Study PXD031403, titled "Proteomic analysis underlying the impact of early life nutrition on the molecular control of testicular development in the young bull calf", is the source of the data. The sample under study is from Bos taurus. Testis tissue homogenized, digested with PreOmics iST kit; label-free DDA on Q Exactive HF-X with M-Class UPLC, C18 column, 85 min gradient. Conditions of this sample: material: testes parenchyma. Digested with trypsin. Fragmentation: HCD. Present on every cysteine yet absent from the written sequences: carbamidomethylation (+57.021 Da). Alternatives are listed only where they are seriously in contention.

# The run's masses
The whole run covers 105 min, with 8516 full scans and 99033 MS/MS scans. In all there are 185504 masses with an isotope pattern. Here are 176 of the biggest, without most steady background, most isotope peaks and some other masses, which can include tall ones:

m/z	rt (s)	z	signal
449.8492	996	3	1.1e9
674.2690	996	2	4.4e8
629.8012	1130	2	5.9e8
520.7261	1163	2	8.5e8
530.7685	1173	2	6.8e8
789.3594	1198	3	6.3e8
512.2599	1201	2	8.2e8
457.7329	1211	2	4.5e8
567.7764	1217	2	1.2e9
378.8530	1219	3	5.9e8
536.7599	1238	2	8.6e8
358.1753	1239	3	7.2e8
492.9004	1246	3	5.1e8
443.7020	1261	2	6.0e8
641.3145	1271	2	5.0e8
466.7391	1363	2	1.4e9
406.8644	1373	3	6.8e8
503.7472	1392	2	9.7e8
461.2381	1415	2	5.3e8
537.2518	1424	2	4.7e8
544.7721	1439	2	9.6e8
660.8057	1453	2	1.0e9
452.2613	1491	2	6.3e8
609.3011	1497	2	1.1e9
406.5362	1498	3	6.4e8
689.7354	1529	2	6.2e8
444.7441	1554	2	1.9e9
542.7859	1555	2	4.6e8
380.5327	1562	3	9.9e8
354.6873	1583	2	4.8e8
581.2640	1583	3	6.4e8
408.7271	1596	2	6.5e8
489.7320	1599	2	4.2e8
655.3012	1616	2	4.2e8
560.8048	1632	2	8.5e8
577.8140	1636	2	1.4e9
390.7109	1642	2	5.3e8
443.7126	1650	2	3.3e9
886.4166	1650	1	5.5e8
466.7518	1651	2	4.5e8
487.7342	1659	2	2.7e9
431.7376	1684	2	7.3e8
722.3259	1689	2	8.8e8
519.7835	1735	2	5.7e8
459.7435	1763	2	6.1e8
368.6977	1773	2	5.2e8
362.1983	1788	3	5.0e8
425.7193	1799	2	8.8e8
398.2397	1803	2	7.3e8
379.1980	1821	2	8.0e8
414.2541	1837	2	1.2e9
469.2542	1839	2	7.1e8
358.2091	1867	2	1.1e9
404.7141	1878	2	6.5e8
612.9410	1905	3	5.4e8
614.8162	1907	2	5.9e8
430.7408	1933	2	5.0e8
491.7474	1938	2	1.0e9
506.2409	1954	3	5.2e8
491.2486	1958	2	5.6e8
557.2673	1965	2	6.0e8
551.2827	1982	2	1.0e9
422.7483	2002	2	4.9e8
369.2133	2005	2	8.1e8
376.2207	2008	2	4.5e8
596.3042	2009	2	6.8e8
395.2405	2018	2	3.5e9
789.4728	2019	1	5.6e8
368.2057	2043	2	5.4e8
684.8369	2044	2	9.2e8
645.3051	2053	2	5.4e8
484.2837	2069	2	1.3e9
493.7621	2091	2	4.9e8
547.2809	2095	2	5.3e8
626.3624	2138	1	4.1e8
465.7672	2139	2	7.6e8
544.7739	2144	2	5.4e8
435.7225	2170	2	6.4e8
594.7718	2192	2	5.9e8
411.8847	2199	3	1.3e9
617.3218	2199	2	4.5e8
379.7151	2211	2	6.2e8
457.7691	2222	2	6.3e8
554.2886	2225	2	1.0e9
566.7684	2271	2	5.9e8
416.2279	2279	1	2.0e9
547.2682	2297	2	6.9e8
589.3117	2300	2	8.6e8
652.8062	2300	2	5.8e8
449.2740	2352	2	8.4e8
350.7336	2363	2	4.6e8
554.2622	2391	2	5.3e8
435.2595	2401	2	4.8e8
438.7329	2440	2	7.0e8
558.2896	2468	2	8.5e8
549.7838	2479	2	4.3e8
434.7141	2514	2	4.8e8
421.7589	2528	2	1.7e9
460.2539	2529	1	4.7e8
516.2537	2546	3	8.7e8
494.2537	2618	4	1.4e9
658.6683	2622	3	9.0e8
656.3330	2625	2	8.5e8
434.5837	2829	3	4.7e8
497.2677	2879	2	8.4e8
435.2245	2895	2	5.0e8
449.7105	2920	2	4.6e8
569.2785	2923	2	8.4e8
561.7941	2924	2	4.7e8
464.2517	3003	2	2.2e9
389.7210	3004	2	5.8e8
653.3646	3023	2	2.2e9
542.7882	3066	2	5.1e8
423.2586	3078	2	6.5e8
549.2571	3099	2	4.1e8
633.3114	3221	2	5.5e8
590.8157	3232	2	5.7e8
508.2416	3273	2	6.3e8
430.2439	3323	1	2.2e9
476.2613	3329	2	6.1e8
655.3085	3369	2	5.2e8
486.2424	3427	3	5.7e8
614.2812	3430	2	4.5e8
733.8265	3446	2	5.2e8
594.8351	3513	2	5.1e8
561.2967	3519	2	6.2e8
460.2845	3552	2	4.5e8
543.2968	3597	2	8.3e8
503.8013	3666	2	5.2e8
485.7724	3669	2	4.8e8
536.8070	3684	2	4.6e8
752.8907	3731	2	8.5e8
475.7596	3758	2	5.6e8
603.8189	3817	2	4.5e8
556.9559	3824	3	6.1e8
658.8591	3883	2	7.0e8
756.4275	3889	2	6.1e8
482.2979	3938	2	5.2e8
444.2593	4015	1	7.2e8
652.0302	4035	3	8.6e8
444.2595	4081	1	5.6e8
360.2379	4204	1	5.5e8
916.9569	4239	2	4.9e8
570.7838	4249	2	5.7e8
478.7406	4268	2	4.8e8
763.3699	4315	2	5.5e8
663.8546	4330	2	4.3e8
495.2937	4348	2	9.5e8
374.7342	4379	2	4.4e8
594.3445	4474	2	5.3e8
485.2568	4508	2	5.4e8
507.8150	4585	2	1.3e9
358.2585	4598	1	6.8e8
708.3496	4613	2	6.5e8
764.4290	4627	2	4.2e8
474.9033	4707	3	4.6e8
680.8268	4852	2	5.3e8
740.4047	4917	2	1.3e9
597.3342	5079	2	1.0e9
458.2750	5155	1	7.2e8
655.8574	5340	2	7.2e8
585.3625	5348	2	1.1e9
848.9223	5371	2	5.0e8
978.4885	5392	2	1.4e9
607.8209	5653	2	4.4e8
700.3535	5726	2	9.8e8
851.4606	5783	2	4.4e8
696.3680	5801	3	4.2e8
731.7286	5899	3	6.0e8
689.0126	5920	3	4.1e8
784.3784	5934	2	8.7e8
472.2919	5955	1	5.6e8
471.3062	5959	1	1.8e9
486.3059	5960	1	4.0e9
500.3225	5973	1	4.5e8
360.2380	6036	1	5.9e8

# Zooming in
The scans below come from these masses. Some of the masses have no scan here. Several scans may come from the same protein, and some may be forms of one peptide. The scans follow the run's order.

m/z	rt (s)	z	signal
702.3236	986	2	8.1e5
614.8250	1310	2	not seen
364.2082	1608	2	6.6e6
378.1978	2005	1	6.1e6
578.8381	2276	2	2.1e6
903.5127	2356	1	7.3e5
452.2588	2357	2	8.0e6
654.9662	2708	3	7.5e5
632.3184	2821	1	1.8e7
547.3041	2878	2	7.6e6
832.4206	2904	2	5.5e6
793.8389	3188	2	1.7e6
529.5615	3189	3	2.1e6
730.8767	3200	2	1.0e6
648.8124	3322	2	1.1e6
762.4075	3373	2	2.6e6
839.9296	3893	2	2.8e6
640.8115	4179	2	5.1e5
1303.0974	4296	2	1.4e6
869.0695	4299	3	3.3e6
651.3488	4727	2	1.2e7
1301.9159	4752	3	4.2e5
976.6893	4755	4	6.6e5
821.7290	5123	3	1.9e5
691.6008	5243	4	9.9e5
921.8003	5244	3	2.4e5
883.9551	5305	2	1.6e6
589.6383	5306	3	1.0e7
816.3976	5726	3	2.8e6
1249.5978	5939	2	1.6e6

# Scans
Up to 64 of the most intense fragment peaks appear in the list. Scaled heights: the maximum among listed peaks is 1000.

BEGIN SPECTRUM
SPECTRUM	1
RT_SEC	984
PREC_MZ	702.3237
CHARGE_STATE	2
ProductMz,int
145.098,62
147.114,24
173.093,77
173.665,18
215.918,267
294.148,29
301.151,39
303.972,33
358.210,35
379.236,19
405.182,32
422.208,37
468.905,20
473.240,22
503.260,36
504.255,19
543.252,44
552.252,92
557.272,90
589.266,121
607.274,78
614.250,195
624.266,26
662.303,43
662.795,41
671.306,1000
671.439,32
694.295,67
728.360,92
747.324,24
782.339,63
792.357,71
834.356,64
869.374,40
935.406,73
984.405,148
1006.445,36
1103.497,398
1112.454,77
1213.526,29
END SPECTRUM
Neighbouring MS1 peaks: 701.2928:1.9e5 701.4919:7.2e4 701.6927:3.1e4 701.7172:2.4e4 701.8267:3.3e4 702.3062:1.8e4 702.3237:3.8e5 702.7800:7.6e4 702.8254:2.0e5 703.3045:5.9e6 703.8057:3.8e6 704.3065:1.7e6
Match: TAQPATSEDAQER
Match probability: 0.99
Protein: Niban apoptosis regulator 1 (NIBAN1, F1N2F1)
Annotated peaks:
m/z 1103.50: y10
m/z 552.25: y10++
m/z 607.27: y11-H2O++
m/z 173.09: b2
m/z 935.41: y8
m/z 834.36: y7
m/z 145.10: a2
m/z 543.25: y10-H2O++
m/z 301.15: b3
m/z 1006.45: y9
m/z 503.26: y4
m/z 747.32: y6

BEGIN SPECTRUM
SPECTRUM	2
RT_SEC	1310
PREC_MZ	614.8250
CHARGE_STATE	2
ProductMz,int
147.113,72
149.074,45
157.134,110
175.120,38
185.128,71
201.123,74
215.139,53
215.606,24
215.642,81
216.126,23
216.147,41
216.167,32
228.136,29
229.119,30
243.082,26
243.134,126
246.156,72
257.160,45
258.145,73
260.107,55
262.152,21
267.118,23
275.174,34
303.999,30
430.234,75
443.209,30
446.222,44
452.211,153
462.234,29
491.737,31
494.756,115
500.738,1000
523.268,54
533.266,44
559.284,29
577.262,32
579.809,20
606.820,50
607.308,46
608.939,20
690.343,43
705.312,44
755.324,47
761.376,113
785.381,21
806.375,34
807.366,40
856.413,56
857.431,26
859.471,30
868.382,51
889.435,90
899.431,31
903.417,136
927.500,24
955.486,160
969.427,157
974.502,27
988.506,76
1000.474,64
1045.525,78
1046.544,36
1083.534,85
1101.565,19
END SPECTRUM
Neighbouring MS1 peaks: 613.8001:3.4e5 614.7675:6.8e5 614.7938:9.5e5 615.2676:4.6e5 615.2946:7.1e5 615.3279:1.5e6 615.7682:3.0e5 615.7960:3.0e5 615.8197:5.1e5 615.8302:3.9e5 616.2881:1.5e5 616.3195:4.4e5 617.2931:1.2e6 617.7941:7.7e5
Match: unknown

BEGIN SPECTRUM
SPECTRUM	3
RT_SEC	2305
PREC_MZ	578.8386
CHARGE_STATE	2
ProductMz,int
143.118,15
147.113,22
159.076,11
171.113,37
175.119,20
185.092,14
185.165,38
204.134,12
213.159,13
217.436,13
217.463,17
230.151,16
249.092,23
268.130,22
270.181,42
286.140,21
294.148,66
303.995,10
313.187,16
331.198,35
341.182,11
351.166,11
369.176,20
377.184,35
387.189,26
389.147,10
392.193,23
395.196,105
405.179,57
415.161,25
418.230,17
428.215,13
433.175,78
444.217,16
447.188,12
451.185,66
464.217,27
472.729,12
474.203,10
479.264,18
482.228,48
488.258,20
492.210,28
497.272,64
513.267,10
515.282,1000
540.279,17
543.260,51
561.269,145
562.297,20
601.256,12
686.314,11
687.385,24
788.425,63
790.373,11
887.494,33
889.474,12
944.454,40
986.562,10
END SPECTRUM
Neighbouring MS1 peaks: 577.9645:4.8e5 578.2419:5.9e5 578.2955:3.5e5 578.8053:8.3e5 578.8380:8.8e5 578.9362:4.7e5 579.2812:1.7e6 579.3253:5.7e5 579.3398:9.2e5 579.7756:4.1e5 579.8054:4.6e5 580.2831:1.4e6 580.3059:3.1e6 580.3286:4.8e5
Match: VAVVTGANAGIGK
Match probability: 0.90
Protein: NADP-retinol dehydrogenase (RDH11, A0AAA9T8I6)
Annotated peaks:
m/z 788.43: y9
m/z 270.18: b3
m/z 171.11: b2
m/z 887.49: y10
m/z 687.39: y8
m/z 147.11: y1
m/z 143.12: a2
m/z 204.13: y2
m/z 986.56: y11

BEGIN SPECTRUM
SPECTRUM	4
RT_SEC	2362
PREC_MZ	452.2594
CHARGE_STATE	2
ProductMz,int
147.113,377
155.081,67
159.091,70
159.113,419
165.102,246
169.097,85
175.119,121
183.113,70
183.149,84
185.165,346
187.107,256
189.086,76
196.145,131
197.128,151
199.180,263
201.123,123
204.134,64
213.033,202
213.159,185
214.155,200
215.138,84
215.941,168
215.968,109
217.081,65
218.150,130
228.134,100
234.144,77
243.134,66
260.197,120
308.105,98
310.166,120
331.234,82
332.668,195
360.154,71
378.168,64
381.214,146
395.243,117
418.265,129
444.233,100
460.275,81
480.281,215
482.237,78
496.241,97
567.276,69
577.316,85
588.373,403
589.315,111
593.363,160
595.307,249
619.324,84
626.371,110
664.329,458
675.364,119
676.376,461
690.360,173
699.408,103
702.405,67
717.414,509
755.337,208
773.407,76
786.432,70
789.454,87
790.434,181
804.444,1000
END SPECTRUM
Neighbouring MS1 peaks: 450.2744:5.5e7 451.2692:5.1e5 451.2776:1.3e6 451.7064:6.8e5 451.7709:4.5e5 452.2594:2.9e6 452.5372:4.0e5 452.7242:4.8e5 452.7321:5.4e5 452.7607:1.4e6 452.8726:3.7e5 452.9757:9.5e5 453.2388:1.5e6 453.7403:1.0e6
Match: VSEGLSALK
Match probability: 0.99
Protein: Niban apoptosis regulator 1 (NIBAN1, F1N2F1)
Annotated peaks:
m/z 804.44: y8
m/z 717.41: y7
m/z 159.11: a2
m/z 588.37: y6
m/z 147.11: y1
m/z 187.11: b2
m/z 418.27: y4
m/z 201.12: y4-NH3++
m/z 260.20: y2
m/z 699.41: y7-H2O
m/z 169.10: b2-H2O
m/z 331.23: y3
m/z 786.43: y8-H2O
Likely also present: FCVDYAK [z=2] - y2 218.15, b2 308.11, y3 381.21, y4 496.24, y5 595.31, y6 755.34

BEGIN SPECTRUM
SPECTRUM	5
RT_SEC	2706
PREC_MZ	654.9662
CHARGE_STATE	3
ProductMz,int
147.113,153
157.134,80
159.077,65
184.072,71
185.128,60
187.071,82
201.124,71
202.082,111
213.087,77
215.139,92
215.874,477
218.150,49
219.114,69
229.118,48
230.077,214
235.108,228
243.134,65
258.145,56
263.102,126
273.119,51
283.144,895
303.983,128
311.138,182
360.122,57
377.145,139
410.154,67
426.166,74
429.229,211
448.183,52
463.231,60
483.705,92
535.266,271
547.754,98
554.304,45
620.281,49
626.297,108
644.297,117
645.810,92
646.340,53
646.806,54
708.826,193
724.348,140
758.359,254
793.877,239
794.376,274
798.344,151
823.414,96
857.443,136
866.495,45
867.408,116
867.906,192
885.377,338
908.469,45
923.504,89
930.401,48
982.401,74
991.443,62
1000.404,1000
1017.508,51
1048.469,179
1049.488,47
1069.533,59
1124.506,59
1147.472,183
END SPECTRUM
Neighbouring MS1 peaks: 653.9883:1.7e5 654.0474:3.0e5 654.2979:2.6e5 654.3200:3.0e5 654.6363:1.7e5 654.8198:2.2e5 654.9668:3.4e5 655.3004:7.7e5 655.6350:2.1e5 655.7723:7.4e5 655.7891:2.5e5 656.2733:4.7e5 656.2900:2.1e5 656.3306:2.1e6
Match: NDFAVESYENREAYQK
Match probability: 0.90
Protein: Niban apoptosis regulator 1 (NIBAN1, F1N2F1)
Annotated peaks:
m/z 794.38: y13++ iso1
m/z 758.36: y12++
m/z 793.88: y13++
m/z 230.08: b2
m/z 708.83: y11++
m/z 867.91: y14++ iso1
m/z 147.11: y1
m/z 377.15: b3
m/z 644.30: y10++
m/z 867.41: y14++
m/z 202.08: a2
m/z 360.12: b3-NH3
m/z 258.15: y2-NH3
m/z 448.18: b4
m/z 908.47: y7
Likely also present: YFDSGDYNMAK [z=2] - y2 218.15, b2 311.14, b3 426.17, y4 463.23, y5 626.30, y7 798.34, y8 885.38, y9 1000.40, y10 1147.47

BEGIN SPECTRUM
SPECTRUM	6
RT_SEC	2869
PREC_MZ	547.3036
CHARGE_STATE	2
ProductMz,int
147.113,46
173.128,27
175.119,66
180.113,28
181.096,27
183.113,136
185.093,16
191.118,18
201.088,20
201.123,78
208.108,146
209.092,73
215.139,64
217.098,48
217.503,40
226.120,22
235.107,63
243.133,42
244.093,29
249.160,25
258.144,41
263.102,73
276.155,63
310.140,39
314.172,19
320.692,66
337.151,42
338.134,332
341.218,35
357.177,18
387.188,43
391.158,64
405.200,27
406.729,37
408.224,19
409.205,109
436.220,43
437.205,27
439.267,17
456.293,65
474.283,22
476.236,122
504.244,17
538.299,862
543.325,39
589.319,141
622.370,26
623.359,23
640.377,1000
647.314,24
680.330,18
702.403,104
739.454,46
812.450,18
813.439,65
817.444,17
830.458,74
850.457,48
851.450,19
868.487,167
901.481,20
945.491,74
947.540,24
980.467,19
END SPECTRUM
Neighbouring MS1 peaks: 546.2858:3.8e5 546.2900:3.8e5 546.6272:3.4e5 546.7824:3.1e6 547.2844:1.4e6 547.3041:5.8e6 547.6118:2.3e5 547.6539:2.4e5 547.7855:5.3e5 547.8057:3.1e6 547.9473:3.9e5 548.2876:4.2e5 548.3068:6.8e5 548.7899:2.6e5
Match: QPEVPSPLAR
Match probability: 0.99
Protein: Niban apoptosis regulator 1 (NIBAN1, F1N2F1)
Annotated peaks:
m/z 640.38: y6
m/z 538.30: precursor-H2O++
m/z 338.13: b3-NH3
m/z 868.49: y8
m/z 208.11: b2-H2O
m/z 209.09: b2-NH3
m/z 175.12: y1
m/z 320.69: y6++
m/z 456.29: y4
m/z 436.22: b4-H2O
m/z 337.15: b3-H2O
m/z 543.33: y5
m/z 437.21: b4-NH3
m/z 622.37: y6-H2O
m/z 226.12: b2
m/z 901.48: b9-H2O
m/z 439.27: y4-NH3
m/z 185.09: int PS

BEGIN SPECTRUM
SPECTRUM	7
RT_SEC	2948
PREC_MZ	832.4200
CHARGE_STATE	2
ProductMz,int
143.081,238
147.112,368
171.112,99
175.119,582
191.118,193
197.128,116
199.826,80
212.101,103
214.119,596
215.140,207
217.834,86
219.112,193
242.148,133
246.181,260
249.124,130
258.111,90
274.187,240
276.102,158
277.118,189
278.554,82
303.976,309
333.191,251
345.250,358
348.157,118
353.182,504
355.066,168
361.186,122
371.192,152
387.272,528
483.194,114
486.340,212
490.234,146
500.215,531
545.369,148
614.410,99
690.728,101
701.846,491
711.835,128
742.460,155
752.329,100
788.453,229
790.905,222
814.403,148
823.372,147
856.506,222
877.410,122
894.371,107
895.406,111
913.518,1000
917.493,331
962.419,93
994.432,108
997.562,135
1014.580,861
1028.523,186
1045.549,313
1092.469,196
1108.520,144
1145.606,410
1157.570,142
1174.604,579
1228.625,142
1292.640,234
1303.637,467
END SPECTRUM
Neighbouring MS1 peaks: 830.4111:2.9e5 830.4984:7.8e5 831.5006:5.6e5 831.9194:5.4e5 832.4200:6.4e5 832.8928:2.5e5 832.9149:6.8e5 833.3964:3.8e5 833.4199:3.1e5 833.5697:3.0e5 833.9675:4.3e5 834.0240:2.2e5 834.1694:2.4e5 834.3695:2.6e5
Match: EIQM[Oxidation]MTGNQQVLVR at M+1
Match probability: 0.99
Protein: NADP-retinol dehydrogenase (RDH11, A0AAA9T8I6)
Annotated peaks:
m/z 913.52: y8
m/z 1014.58: y9
m/z 175.12: y1
m/z 500.22: b4-H2O
m/z 387.27: y3
m/z 353.18: b3-H2O
m/z 701.85: y12-H2O++
m/z 1145.61: y10
m/z 274.19: y2
m/z 1292.64: y11
m/z 856.51: y7
m/z 486.34: y4
m/z 215.14: a2
m/z 276.10: int QM[Oxidation]
m/z 742.46: y6
m/z 371.19: b3
m/z 997.56: y9-NH3
m/z 242.15: int IQ
m/z 614.41: y5
Likely also present: AAAFEEQENETVVVK [z=2] - b2 143.08, y1 147.11, b3 214.12, y2 246.18, y3 345.25, b4 361.19, y5 545.37, y7 788.45, y8 917.49, y9 1045.55, y11 1303.64

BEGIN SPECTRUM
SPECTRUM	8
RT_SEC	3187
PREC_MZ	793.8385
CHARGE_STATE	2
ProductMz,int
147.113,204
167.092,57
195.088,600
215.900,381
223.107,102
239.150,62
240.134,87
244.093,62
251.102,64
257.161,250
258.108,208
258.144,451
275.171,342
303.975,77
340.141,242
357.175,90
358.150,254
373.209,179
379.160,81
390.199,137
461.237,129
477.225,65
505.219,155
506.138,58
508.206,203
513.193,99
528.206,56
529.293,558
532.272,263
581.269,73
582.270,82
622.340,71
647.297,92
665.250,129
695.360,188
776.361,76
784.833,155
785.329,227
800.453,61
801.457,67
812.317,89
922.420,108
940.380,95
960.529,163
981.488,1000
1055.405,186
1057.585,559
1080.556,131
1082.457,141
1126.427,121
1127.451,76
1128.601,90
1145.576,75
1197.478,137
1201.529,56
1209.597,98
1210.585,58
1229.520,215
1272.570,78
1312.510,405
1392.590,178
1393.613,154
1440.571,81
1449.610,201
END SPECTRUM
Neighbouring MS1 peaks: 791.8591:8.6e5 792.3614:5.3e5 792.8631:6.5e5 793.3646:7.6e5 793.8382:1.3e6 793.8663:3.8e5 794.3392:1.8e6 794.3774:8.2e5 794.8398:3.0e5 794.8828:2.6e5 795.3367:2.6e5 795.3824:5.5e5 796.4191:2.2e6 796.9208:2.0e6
Match: HGYFCFQDAADQK
Match probability: 0.99
Protein: Niban apoptosis regulator 1 (NIBAN1, F1N2F1)
Annotated peaks:
m/z 195.09: b2
m/z 258.14: y2-NH3
m/z 1312.51: b11
m/z 275.17: y2
m/z 532.27: y5
m/z 358.15: b3
m/z 257.16: y2-H2O
m/z 340.14: b3-H2O
m/z 785.33: precursor-NH3++
m/z 1229.52: y10
m/z 258.11: int DAA
m/z 147.11: y1
m/z 1449.61: y12
m/z 1055.41: b8
m/z 1392.59: y11
m/z 505.22: b4
m/z 784.83: precursor-H2O++
m/z 1082.46: y9
m/z 1197.48: b10
m/z 390.20: y3
m/z 461.24: y4
m/z 665.25: b5
m/z 922.42: y8
m/z 940.38: b7
m/z 647.30: y6
m/z 812.32: b6
m/z 1440.57: b12
m/z 477.23: a4
m/z 244.09: int QD
m/z 167.09: a2
m/z 528.21: b8++

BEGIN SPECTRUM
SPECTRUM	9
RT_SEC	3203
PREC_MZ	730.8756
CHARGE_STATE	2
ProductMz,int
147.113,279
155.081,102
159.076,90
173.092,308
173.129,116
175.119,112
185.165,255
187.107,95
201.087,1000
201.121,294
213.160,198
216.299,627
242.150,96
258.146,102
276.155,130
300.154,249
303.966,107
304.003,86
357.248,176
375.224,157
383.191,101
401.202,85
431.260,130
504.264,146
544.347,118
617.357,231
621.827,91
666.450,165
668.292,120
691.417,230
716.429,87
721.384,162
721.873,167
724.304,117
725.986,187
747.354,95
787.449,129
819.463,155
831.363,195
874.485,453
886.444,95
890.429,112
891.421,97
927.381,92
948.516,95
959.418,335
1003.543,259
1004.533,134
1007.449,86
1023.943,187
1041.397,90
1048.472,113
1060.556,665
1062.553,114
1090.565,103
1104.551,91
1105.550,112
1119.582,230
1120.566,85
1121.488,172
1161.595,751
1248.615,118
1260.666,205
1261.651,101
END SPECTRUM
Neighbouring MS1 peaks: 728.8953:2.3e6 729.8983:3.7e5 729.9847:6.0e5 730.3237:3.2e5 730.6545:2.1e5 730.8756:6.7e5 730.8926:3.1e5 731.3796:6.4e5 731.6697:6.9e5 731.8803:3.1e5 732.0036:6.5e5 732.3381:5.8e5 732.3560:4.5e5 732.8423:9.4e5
Match: AEVTGESAVLEVEK
Match probability: 0.99
Protein: Niban apoptosis regulator 1 (NIBAN1, F1N2F1)
Annotated peaks:
m/z 201.09: b2
m/z 1161.60: y11
m/z 1060.56: y10
m/z 874.49: y8
m/z 173.09: a2
m/z 201.12: int VT
m/z 147.11: y1
m/z 1003.54: y9
m/z 185.17: int VL-CO
m/z 300.15: b3
m/z 617.36: y5
m/z 1260.67: y12
m/z 213.16: int VL
m/z 721.87: precursor-H2O++
m/z 375.22: y3
m/z 504.26: y4
m/z 276.16: y2
m/z 787.45: y7
m/z 173.13: int VT-CO
m/z 258.15: y2-H2O
m/z 383.19: b4-H2O
m/z 621.83: y12-H2O++
m/z 159.08: int TG
m/z 716.43: y6
m/z 401.20: b4

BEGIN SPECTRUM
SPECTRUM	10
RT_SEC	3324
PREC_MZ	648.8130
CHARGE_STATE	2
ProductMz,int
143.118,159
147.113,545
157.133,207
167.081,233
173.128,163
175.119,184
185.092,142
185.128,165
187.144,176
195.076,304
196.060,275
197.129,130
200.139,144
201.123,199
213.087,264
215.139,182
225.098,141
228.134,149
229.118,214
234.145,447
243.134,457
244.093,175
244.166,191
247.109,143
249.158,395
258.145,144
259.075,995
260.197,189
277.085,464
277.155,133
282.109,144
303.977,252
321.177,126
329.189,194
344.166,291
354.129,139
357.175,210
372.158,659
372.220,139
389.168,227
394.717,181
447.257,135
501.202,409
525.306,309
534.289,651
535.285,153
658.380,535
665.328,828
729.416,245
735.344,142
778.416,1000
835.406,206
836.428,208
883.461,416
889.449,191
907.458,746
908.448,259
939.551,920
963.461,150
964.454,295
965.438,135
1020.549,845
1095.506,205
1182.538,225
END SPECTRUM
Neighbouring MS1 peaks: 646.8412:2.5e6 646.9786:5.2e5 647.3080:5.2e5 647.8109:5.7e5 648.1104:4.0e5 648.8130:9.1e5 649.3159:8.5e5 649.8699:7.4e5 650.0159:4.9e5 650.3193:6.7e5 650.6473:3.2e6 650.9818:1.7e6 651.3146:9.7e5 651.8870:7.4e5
Match: EM[Oxidation]LELMSNVSK
Match probability: 0.99
Protein: Caspase-3 (CASP3, Q08DY9)
Annotated peaks:
m/z 778.42: y7
m/z 259.08: b2-H2O
m/z 1020.55: y9
m/z 665.33: y6
m/z 907.46: y8
m/z 372.16: b3-H2O
m/z 534.29: y5
m/z 147.11: y1
m/z 277.09: b2
m/z 243.13: int LE
m/z 234.15: y2
m/z 501.20: b4-H2O
m/z 213.09: b2-CH4SO
m/z 889.45: y8-H2O
m/z 215.14: int LE-CO
m/z 447.26: y4

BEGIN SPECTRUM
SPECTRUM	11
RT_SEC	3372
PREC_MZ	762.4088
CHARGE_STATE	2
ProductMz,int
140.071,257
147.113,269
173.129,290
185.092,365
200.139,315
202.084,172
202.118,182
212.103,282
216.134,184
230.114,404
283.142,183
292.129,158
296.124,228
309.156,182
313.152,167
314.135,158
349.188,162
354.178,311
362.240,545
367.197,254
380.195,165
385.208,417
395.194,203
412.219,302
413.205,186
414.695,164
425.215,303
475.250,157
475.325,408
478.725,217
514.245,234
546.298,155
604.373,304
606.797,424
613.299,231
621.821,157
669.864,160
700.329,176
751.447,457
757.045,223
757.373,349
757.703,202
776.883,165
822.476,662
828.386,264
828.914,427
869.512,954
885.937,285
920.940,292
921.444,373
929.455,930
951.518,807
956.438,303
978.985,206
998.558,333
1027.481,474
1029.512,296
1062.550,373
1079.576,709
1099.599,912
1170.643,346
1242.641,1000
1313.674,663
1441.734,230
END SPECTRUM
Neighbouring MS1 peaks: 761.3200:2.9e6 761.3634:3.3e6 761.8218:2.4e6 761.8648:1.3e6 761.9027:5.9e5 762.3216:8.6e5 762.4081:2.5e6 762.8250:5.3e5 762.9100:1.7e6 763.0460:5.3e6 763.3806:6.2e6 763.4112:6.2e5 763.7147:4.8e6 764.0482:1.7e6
Match: AGGPAATEPLLAAGEAK
Match probability: 0.99
Protein: Vesicle transport protein (SFT2D3, A0AAA9RWM0)
Annotated peaks:
m/z 869.51: y9
m/z 1099.60: y11
m/z 1170.64: y12
m/z 998.56: y10
m/z 200.14: y2-H2O
m/z 354.18: b5
m/z 425.22: b6
m/z 147.11: y1
m/z 283.14: b4
m/z 669.86: y14++
m/z 475.25: y5
m/z 546.30: y6
Likely also present: QTTVSNSQQAYQEAFEISKK [z=3] - b2 230.11, y3 362.24, y4 475.33, y7 822.48, y8 951.52, y9 1079.58, y10 1242.64, y11 1313.67, y12 1441.73

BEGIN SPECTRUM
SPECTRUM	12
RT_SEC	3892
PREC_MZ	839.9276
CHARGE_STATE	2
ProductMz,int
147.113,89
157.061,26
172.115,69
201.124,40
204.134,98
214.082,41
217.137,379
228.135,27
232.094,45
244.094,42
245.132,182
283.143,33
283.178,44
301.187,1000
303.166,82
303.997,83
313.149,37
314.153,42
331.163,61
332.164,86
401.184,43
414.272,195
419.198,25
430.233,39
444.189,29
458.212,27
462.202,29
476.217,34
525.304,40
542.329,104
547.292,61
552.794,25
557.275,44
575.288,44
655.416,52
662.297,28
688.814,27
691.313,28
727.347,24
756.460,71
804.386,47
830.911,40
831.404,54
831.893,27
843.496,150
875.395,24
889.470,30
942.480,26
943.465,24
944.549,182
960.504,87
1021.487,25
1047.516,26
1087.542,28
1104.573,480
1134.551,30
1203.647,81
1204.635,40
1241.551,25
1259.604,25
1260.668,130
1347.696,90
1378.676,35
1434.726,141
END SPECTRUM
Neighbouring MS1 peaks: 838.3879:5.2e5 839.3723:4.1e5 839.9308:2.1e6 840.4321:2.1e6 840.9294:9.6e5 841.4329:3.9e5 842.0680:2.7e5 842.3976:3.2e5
Match: MLSSGVCTSTIQLPGK
Match probability: 0.99
Protein: NADP-retinol dehydrogenase (RDH11, A0AAA9T8I6)
Annotated peaks:
m/z 301.19: y3
m/z 1104.57: y10
m/z 217.14: a2
m/z 414.27: y4
m/z 944.55: y9
m/z 245.13: b2
m/z 843.50: y8
m/z 1434.73: y14
m/z 1260.67: y12
m/z 542.33: y5
m/z 204.13: y2
m/z 1347.70: y13
m/z 147.11: y1
m/z 332.16: b3
m/z 1203.65: y11
m/z 756.46: y7
m/z 547.29: a6
m/z 331.16: int SSGV
m/z 655.42: y6
m/z 232.09: int SSG
m/z 575.29: b6
m/z 283.18: y3-H2O
m/z 557.28: b6-H2O
m/z 401.18: b4-H2O
m/z 314.15: b3-H2O
m/z 214.08: int SSG-H2O
m/z 525.30: y5-NH3
m/z 201.12: int LS
m/z 430.23: int STIQ
m/z 1378.68: b13
m/z 476.22: b5
m/z 1087.54: y10-NH3
m/z 458.21: b5-H2O
m/z 419.20: b4
m/z 552.79: y10++

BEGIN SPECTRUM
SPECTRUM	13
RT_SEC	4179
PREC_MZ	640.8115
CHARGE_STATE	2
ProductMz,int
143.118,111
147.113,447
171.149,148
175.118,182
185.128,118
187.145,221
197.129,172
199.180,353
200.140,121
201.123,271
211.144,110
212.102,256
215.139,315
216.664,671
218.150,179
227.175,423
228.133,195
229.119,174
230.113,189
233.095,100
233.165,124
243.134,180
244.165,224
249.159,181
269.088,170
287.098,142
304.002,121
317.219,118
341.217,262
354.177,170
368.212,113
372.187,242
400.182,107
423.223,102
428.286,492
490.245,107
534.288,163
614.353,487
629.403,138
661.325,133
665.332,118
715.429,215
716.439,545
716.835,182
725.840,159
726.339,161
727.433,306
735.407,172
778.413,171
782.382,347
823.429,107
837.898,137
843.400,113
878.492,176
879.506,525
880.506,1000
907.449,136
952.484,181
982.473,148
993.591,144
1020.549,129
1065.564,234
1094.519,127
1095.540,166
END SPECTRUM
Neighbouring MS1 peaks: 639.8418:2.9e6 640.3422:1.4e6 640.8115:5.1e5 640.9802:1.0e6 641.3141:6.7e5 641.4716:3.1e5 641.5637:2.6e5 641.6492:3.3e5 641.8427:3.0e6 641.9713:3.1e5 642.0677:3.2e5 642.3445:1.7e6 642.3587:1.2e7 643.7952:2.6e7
Compared with scan 10, the neutral mass is about 16.00 Da lighter. The peaks in common include scan 10's y1, y5, y6, y7, y8 and y9.
Match: EMLELMSNVSK
Match probability: 0.90
Protein: Caspase-3 (CASP3, Q08DY9)
Annotated peaks:
m/z 147.11: y1
m/z 778.41: y7
m/z 534.29: y5
m/z 907.45: y8
m/z 1020.55: y9
m/z 665.33: y6
m/z 233.10: a2

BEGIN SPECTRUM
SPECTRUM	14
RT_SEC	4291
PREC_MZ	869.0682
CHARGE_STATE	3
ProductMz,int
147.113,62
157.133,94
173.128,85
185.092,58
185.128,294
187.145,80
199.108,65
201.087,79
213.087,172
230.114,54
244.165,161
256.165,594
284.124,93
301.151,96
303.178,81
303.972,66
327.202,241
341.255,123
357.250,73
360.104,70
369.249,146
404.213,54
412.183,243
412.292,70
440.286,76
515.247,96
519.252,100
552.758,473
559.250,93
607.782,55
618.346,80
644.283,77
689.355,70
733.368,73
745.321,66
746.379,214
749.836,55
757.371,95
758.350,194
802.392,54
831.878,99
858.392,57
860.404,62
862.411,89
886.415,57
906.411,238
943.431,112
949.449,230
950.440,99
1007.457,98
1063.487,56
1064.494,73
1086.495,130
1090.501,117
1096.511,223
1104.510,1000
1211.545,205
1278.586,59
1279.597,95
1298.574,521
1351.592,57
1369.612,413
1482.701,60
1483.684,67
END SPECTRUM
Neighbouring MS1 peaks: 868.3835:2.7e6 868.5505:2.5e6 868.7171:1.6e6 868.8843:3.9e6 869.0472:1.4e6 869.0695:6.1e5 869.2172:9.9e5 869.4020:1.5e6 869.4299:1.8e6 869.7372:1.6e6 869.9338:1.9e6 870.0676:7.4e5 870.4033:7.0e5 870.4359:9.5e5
Match: AEASGVELGEFPDAQPTCGGLSEGAR
Match probability: 0.99
Protein: Niban apoptosis regulator 1 (NIBAN1, F1N2F1)
Annotated peaks:
m/z 1104.51: y11
m/z 552.76: y11++
m/z 412.18: int PDAQ
m/z 906.41: y9
m/z 746.38: y8
m/z 758.35: y15++
m/z 1086.50: y11-H2O
m/z 1090.50: b11
m/z 943.43: b10
m/z 519.25: y5
m/z 831.88: y16++
m/z 1007.46: y10
m/z 515.25: b6
m/z 757.37: b8
m/z 284.12: int PDA
m/z 303.18: y3
m/z 201.09: b2
m/z 644.28: b7
m/z 689.36: y7
m/z 1483.68: b15-H2O
m/z 749.84: y15-NH3++
m/z 607.78: y12-H2O++
Likely also present: LAALASDFSEDTLQEK [z=2] - y1 147.11, b2 185.13, b3 256.17, b4 369.25, y3 404.21, b5 440.29, y5 618.35, y6 733.37, y7 862.41, y8 949.45, y9 1096.51, y10 1211.55, y11 1298.57, y12 1369.61, y13 1482.70

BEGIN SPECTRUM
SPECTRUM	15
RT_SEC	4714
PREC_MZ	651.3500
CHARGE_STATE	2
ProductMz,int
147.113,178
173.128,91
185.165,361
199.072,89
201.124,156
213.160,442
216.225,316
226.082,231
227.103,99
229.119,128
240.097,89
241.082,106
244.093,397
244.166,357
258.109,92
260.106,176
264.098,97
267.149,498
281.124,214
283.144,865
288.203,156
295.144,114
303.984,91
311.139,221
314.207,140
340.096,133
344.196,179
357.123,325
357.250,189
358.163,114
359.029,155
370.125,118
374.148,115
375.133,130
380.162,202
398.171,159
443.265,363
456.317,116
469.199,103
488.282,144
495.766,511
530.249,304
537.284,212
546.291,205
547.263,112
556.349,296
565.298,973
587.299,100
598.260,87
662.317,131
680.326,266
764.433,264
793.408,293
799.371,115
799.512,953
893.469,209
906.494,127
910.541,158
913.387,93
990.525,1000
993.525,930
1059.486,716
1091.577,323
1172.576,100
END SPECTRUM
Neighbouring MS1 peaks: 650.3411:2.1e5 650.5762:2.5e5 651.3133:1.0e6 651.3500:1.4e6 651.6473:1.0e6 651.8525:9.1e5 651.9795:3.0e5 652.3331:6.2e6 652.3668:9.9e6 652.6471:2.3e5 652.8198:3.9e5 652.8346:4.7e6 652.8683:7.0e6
Match: ENMQPFVVLPK
Match probability: 0.99
Protein: Niban apoptosis regulator 1 (NIBAN1, F1N2F1)
Annotated peaks:
m/z 799.51: y7
m/z 244.09: b2
m/z 244.17: y2
m/z 357.12: b3-H2O
m/z 226.08: b2-H2O
m/z 357.25: y3
m/z 147.11: y1
m/z 910.54: y8-NH3
m/z 375.13: b3
m/z 456.32: y4
Likely also present: FYSLLDPSYAK [z=2] - b2 311.14, b3 398.17, y5 565.30, y6 680.33, y7 793.41, y8 906.49, y9 993.53

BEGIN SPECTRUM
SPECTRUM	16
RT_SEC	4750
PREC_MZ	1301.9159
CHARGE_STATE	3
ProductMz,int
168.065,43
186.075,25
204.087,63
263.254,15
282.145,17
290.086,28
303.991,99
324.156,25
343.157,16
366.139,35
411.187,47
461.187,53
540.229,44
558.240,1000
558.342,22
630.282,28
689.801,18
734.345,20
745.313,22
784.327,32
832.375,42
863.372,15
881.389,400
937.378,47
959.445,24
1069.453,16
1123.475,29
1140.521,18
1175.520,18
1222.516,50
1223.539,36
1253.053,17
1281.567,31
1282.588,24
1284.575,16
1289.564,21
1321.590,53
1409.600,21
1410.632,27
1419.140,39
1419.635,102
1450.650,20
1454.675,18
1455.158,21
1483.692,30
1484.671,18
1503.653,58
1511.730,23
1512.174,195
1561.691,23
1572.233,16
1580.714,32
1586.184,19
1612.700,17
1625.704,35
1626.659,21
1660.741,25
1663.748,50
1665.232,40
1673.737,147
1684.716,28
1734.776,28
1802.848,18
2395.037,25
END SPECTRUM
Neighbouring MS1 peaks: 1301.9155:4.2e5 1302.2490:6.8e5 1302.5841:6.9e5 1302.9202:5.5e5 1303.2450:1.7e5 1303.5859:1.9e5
Match: ADPVHECQWVVENVANTDTLDTQREDPPEPPSEE
Match probability: 0.90
Protein: Niban apoptosis regulator 1 (NIBAN1, F1N2F1)
Annotated peaks:
m/z 558.24: y5
m/z 881.39: y8
m/z 1512.17: b26++
m/z 1673.74: b29++
m/z 1503.65: b26-NH3++
m/z 1321.59: b11
m/z 461.19: y4
m/z 1663.75: b14
m/z 1222.52: b10
m/z 937.38: b8
m/z 411.19: int EPPS
m/z 540.23: y5-H2O
m/z 832.38: b14++
m/z 1665.23: b29-NH3++
m/z 1625.70: y14
m/z 784.33: y7
m/z 1281.57: y11
m/z 1123.48: b9
m/z 1734.78: b15
m/z 324.16: int PPE
m/z 1409.60: y12
m/z 1450.65: b12
m/z 1454.68: b25++
m/z 282.15: int PPS
m/z 863.37: y8-H2O

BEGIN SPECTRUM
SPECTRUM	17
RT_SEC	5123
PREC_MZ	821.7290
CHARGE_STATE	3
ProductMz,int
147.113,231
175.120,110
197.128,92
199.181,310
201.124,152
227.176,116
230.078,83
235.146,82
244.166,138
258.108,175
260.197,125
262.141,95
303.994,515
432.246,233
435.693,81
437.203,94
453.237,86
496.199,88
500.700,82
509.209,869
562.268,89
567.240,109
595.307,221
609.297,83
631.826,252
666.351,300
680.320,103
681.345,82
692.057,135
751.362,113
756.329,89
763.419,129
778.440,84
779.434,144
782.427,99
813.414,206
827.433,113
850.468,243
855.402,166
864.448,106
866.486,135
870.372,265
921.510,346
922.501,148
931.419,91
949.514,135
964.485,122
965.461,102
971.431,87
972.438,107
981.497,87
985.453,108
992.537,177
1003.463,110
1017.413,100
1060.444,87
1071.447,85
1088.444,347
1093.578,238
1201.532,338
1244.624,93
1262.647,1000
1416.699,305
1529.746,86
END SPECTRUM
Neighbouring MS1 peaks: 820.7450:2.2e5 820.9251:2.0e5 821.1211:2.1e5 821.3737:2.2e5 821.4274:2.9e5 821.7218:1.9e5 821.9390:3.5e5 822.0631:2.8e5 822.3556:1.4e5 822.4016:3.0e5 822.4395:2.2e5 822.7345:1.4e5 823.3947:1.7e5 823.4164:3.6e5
Match: HNLFEDNM[Oxidation]ALPSESVSSLTDLK
Match probability: 0.90
Protein: Niban apoptosis regulator 1 (NIBAN1, F1N2F1)
Annotated peaks:
m/z 1262.65: y12
m/z 509.21: b8++
m/z 1088.44: b9
m/z 1201.53: b10
m/z 870.37: b7
m/z 631.83: y12++
m/z 147.11: y1
m/z 949.51: y9
m/z 763.42: y7
m/z 260.20: y2
m/z 985.45: b18-H2O++
m/z 1017.41: b8
m/z 1244.62: y12-H2O
m/z 756.33: b6
m/z 1060.44: a9
m/z 500.70: b8-NH3++
m/z 435.69: b7++

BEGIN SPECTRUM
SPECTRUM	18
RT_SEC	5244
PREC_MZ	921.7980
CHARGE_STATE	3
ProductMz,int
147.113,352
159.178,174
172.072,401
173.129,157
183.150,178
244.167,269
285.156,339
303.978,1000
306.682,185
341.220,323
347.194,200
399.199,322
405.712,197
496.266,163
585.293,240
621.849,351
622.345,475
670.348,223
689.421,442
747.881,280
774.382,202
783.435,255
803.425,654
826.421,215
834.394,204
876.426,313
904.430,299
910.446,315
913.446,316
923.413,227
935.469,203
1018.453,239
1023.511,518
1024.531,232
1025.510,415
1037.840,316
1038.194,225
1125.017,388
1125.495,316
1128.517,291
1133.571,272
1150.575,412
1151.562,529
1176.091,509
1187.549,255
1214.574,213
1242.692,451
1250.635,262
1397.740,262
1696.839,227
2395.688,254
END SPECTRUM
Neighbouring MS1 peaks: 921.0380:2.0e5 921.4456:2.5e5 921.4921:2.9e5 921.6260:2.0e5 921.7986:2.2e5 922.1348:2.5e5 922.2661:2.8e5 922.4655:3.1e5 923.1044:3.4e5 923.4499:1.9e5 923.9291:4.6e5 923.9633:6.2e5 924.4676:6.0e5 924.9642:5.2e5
Match: GNLQSTLLEGHDTALSDLDLSAIHDK
Match probability: 0.90
Protein: HAUS augmin like complex subunit 8 (HAUS8, Q0II23)
Annotated peaks:
m/z 1176.09: y22++
m/z 1025.51: y19++
m/z 1150.58: b11
m/z 172.07: b2
m/z 147.11: y1
m/z 285.16: b3
m/z 399.20: y3
m/z 904.43: y17++
m/z 1133.57: b11-NH3
m/z 1397.74: y13
m/z 783.44: y7
m/z 670.35: y6

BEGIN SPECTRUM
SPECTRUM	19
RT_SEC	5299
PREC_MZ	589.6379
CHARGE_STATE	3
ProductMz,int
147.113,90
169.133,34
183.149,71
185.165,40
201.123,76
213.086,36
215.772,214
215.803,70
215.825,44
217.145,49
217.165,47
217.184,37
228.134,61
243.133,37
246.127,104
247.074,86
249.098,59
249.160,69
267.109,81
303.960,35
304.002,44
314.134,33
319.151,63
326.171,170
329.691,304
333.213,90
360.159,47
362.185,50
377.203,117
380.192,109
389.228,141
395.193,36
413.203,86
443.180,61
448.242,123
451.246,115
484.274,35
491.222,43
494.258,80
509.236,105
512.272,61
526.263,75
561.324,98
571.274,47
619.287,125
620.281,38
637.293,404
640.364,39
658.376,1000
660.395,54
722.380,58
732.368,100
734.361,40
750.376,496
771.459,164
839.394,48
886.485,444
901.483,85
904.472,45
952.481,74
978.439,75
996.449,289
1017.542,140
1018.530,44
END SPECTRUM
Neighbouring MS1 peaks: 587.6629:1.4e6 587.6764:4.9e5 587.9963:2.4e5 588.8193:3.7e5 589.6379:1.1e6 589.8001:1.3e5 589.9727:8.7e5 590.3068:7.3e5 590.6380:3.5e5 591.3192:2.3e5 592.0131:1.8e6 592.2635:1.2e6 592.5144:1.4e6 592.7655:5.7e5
Match: EHLEQLMDLPLDSVK
Match probability: 0.99
Protein: Niban apoptosis regulator 1 (NIBAN1, F1N2F1)
Annotated peaks:
m/z 658.38: y6
m/z 750.38: b6
m/z 886.49: y8
m/z 637.29: b5
m/z 329.69: y6++
m/z 996.45: b8
m/z 326.17: int DLP
m/z 771.46: y7
m/z 619.29: b5-H2O
m/z 448.24: y4
m/z 380.19: b3
m/z 509.24: b4
m/z 732.37: b6-H2O
m/z 561.32: y5
m/z 333.21: y3
m/z 147.11: y1
m/z 247.07: int MD
m/z 413.20: int PLDS
m/z 267.11: b2
m/z 978.44: b8-H2O
m/z 319.15: b5++
m/z 512.27: int PLDSV
m/z 249.10: b2-H2O
m/z 722.38: a6
m/z 362.19: b3-H2O
m/z 360.16: int LMD
m/z 491.22: b4-H2O
m/z 640.36: y6-H2O
m/z 243.13: int LE
m/z 484.27: int LEQL

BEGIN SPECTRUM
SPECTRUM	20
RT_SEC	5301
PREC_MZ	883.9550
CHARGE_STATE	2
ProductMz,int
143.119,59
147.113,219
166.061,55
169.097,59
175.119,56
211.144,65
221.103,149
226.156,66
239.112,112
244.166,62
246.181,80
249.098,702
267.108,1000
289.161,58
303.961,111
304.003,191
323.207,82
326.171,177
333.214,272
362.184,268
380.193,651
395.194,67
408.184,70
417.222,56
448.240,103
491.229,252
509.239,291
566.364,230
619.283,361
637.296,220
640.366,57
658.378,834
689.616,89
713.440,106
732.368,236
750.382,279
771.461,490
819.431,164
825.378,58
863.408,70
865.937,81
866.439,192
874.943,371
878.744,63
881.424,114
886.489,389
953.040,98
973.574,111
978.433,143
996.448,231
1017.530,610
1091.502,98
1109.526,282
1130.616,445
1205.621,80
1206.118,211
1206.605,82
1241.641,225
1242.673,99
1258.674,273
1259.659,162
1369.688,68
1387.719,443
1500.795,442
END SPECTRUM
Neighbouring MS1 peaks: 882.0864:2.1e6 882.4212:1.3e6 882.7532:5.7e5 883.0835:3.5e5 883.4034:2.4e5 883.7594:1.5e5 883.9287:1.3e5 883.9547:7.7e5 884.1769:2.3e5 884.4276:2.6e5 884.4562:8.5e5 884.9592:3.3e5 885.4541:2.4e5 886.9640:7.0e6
Same neutral mass as scan 19, at another charge and at about the same time. Recurring here: that scan's b6, b8, y1, y3, y4, y6, y7 and y8.
Match: EHLEQLMDLPLDSVK
Match probability: 0.99
Protein: Niban apoptosis regulator 1 (NIBAN1, F1N2F1)
Annotated peaks:
m/z 267.11: b2
m/z 658.38: y6
m/z 249.10: b2-H2O
m/z 380.19: b3
m/z 1017.53: y9
m/z 771.46: y7
m/z 1130.62: y10
m/z 1387.72: y12
m/z 1500.80: y13
m/z 886.49: y8
m/z 874.94: precursor-H2O++
m/z 619.28: b5-H2O
m/z 509.24: b4
m/z 1109.53: b9
m/z 750.38: b6
m/z 1258.67: y11
m/z 333.21: y3
m/z 362.18: b3-H2O
m/z 491.23: b4-H2O
m/z 732.37: b6-H2O
m/z 996.45: b8
m/z 1241.64: y11-NH3
m/z 637.30: b5
m/z 147.11: y1
m/z 326.17: int DLP
m/z 819.43: y14++
m/z 978.43: b8-H2O
m/z 881.42: b7
m/z 239.11: a2
m/z 448.24: y4
m/z 246.18: y2
m/z 863.41: b7-H2O
m/z 1369.69: y12-H2O
m/z 211.14: int LP
m/z 640.37: y6-H2O

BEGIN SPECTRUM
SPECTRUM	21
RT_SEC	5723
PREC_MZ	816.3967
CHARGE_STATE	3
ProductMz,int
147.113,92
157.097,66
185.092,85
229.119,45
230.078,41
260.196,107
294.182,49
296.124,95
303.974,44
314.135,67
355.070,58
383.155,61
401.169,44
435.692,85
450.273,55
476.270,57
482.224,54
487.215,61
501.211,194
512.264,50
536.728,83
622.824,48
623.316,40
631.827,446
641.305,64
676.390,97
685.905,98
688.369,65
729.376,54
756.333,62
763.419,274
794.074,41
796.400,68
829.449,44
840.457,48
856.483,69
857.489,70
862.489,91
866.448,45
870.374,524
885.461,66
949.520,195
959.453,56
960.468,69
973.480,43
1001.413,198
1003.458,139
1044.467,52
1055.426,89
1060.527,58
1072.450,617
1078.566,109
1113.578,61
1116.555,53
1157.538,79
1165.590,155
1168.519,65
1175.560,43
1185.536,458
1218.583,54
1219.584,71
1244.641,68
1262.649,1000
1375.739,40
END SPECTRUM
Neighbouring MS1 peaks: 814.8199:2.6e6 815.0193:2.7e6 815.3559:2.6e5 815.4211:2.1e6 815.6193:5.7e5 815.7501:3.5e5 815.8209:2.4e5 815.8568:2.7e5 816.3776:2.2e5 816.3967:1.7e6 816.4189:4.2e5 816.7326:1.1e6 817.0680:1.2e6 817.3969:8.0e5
Relative to scan 17, this peptide measures about 16.00 Da lighter. Shared peaks include that scan's b7, b7++, y1, y2, y7, y9, y12 and y12++. Moved by the same mass, divided by the ion's charge: that scan's b8 to 1001.41, b8++ to 501.21, b9 to 1072.45, b10 to 1185.54.
Match: HNLFEDNMALPSESVSSLTDLK
Match probability: 0.99
Protein: Niban apoptosis regulator 1 (NIBAN1, F1N2F1)
Annotated peaks:
m/z 1262.65: y12
m/z 1072.45: b9
m/z 870.37: b7
m/z 1185.54: b10
m/z 631.83: y12++
m/z 763.42: y7
m/z 1001.41: b8
m/z 949.52: y9
m/z 501.21: b8++
m/z 1165.59: y11
m/z 1078.57: y10
m/z 260.20: y2
m/z 676.39: y6
m/z 296.12: int PSE-H2O
m/z 147.11: y1
m/z 862.49: y8
m/z 1055.43: b9-NH3
m/z 185.09: int PS
m/z 435.69: b7++
m/z 536.73: b9++
m/z 1157.54: a10
m/z 1244.64: y12-H2O
m/z 314.14: int PSE
m/z 157.10: int PS-CO
m/z 688.37: y13++
m/z 1168.52: b10-NH3
m/z 641.31: b5
m/z 756.33: b6
m/z 476.27: y4
m/z 959.45: y18-H2O++
m/z 512.26: b4
m/z 622.82: y12-H2O++
m/z 229.12: int DL
m/z 401.17: int PSES
m/z 230.08: int DN
m/z 1375.74: y13
m/z 623.32: y12-NH3++

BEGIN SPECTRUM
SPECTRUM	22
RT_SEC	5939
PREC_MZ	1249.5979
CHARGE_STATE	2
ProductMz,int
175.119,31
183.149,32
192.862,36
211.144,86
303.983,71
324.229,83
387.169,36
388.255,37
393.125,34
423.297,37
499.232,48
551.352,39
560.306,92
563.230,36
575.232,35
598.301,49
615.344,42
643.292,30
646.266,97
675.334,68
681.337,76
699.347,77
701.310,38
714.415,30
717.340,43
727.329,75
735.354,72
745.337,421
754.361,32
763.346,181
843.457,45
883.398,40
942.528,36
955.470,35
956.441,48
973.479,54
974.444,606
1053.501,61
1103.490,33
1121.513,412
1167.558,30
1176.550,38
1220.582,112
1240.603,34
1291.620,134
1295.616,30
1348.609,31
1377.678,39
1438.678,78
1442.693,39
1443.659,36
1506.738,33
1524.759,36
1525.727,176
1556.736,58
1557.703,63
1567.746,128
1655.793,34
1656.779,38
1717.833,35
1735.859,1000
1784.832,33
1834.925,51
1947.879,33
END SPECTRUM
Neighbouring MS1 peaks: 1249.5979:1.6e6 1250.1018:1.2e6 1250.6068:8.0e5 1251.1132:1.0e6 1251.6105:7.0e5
Match: GLGMGM[Oxidation]TVPISFAVFPSDDGDLQK
Match probability: 0.50
Other contenders: GLGM[Oxidation]GMTVPISFAVFPSDDGDLQK 0.50
The peaks do not settle the modification site.
Protein: Heme-binding protein 1 (HEBP1, Q148C9)
Annotated peaks under the best match:
m/z 1735.86: y16
m/z 974.44: y9
m/z 745.34: b8-H2O
m/z 1121.51: y10
m/z 763.35: b8
m/z 1525.73: y14
m/z 1291.62: y12
m/z 1220.58: y11
m/z 646.27: b7-H2O
m/z 560.31: y5
m/z 211.14: int PI
m/z 1438.68: y13
m/z 699.35: b8-CH4SO
m/z 735.35: a8
m/z 675.33: y6
m/z 973.48: b10
m/z 1834.93: y17
m/z 499.23: b6-CH4SO
m/z 956.44: y9-H2O
m/z 1377.68: b14
m/z 388.26: y3
m/z 563.23: b6
m/z 1524.76: b15
m/z 955.47: b10-H2O
m/z 1717.83: y16-H2O
m/z 393.13: int GMGM[Oxidation]
m/z 1240.60: precursor-H2O++
m/z 1103.49: y10-H2O
m/z 1506.74: b15-H2O
m/z 183.15: int PI-CO
m/z 754.36: y14-H2O++

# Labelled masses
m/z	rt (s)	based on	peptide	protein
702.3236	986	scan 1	TAQPATSEDAQER	NIBAN1
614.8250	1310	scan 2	unknown	-
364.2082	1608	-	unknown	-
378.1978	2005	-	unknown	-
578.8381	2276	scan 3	VAVVTGANAGIGK	RDH11
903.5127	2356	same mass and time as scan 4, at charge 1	VSEGLSALK	NIBAN1
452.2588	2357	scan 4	VSEGLSALK	NIBAN1
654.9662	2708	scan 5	NDFAVESYENREAYQK	NIBAN1
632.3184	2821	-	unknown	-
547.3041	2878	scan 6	QPEVPSPLAR	NIBAN1
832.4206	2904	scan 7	EIQM[Oxidation]MTGNQQVLVR at M+1	RDH11
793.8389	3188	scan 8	HGYFCFQDAADQK	NIBAN1
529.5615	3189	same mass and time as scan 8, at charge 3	HGYFCFQDAADQK	NIBAN1
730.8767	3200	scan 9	AEVTGESAVLEVEK	NIBAN1
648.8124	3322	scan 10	EM[Oxidation]LELMSNVSK	CASP3
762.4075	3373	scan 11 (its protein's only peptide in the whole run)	AGGPAATEPLLAAGEAK	SFT2D3 (rests on one peptide)
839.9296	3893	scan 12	MLSSGVCTSTIQLPGK	RDH11
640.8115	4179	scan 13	EMLELMSNVSK	CASP3
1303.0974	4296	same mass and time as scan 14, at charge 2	AEASGVELGEFPDAQPTCGGLSEGAR	NIBAN1
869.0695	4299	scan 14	AEASGVELGEFPDAQPTCGGLSEGAR	NIBAN1
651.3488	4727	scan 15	ENMQPFVVLPK	NIBAN1
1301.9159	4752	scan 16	ADPVHECQWVVENVANTDTLDTQREDPPEPPSEE	NIBAN1
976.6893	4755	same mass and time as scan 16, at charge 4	ADPVHECQWVVENVANTDTLDTQREDPPEPPSEE	NIBAN1
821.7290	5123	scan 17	HNLFEDNM[Oxidation]ALPSESVSSLTDLK	NIBAN1
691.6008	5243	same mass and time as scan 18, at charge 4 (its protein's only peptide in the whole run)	GNLQSTLLEGHDTALSDLDLSAIHDK	HAUS8 (rests on one peptide)
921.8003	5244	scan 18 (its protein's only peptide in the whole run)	GNLQSTLLEGHDTALSDLDLSAIHDK	HAUS8 (rests on one peptide)
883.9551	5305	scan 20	EHLEQLMDLPLDSVK	NIBAN1
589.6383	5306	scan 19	EHLEQLMDLPLDSVK	NIBAN1
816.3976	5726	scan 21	HNLFEDNMALPSESVSSLTDLK	NIBAN1
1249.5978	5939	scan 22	GLGMGM[Oxidation]TVPISFAVFPSDDGDLQK (site uncertain)	HEBP1

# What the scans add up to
- Scans 1, 4, 5, 6, 8, 9, 14, 15, 16, 17, 19, 20 and 21: 11 peptides of Niban apoptosis regulator 1 (NIBAN1, F1N2F1). These scans cover residues 200-215, 255-265, 278-290, 392-400, 496-510, 671-692, 732-741, 825-838, 891-916, 991-1003 and 1005-1038 of its 1038 residues.
- Scans 3, 7 and 12: 3 peptides of NADP-retinol dehydrogenase (RDH11, A0AAA9T8I6). These scans cover residues 144-172 and 201-214 of its 459 residues.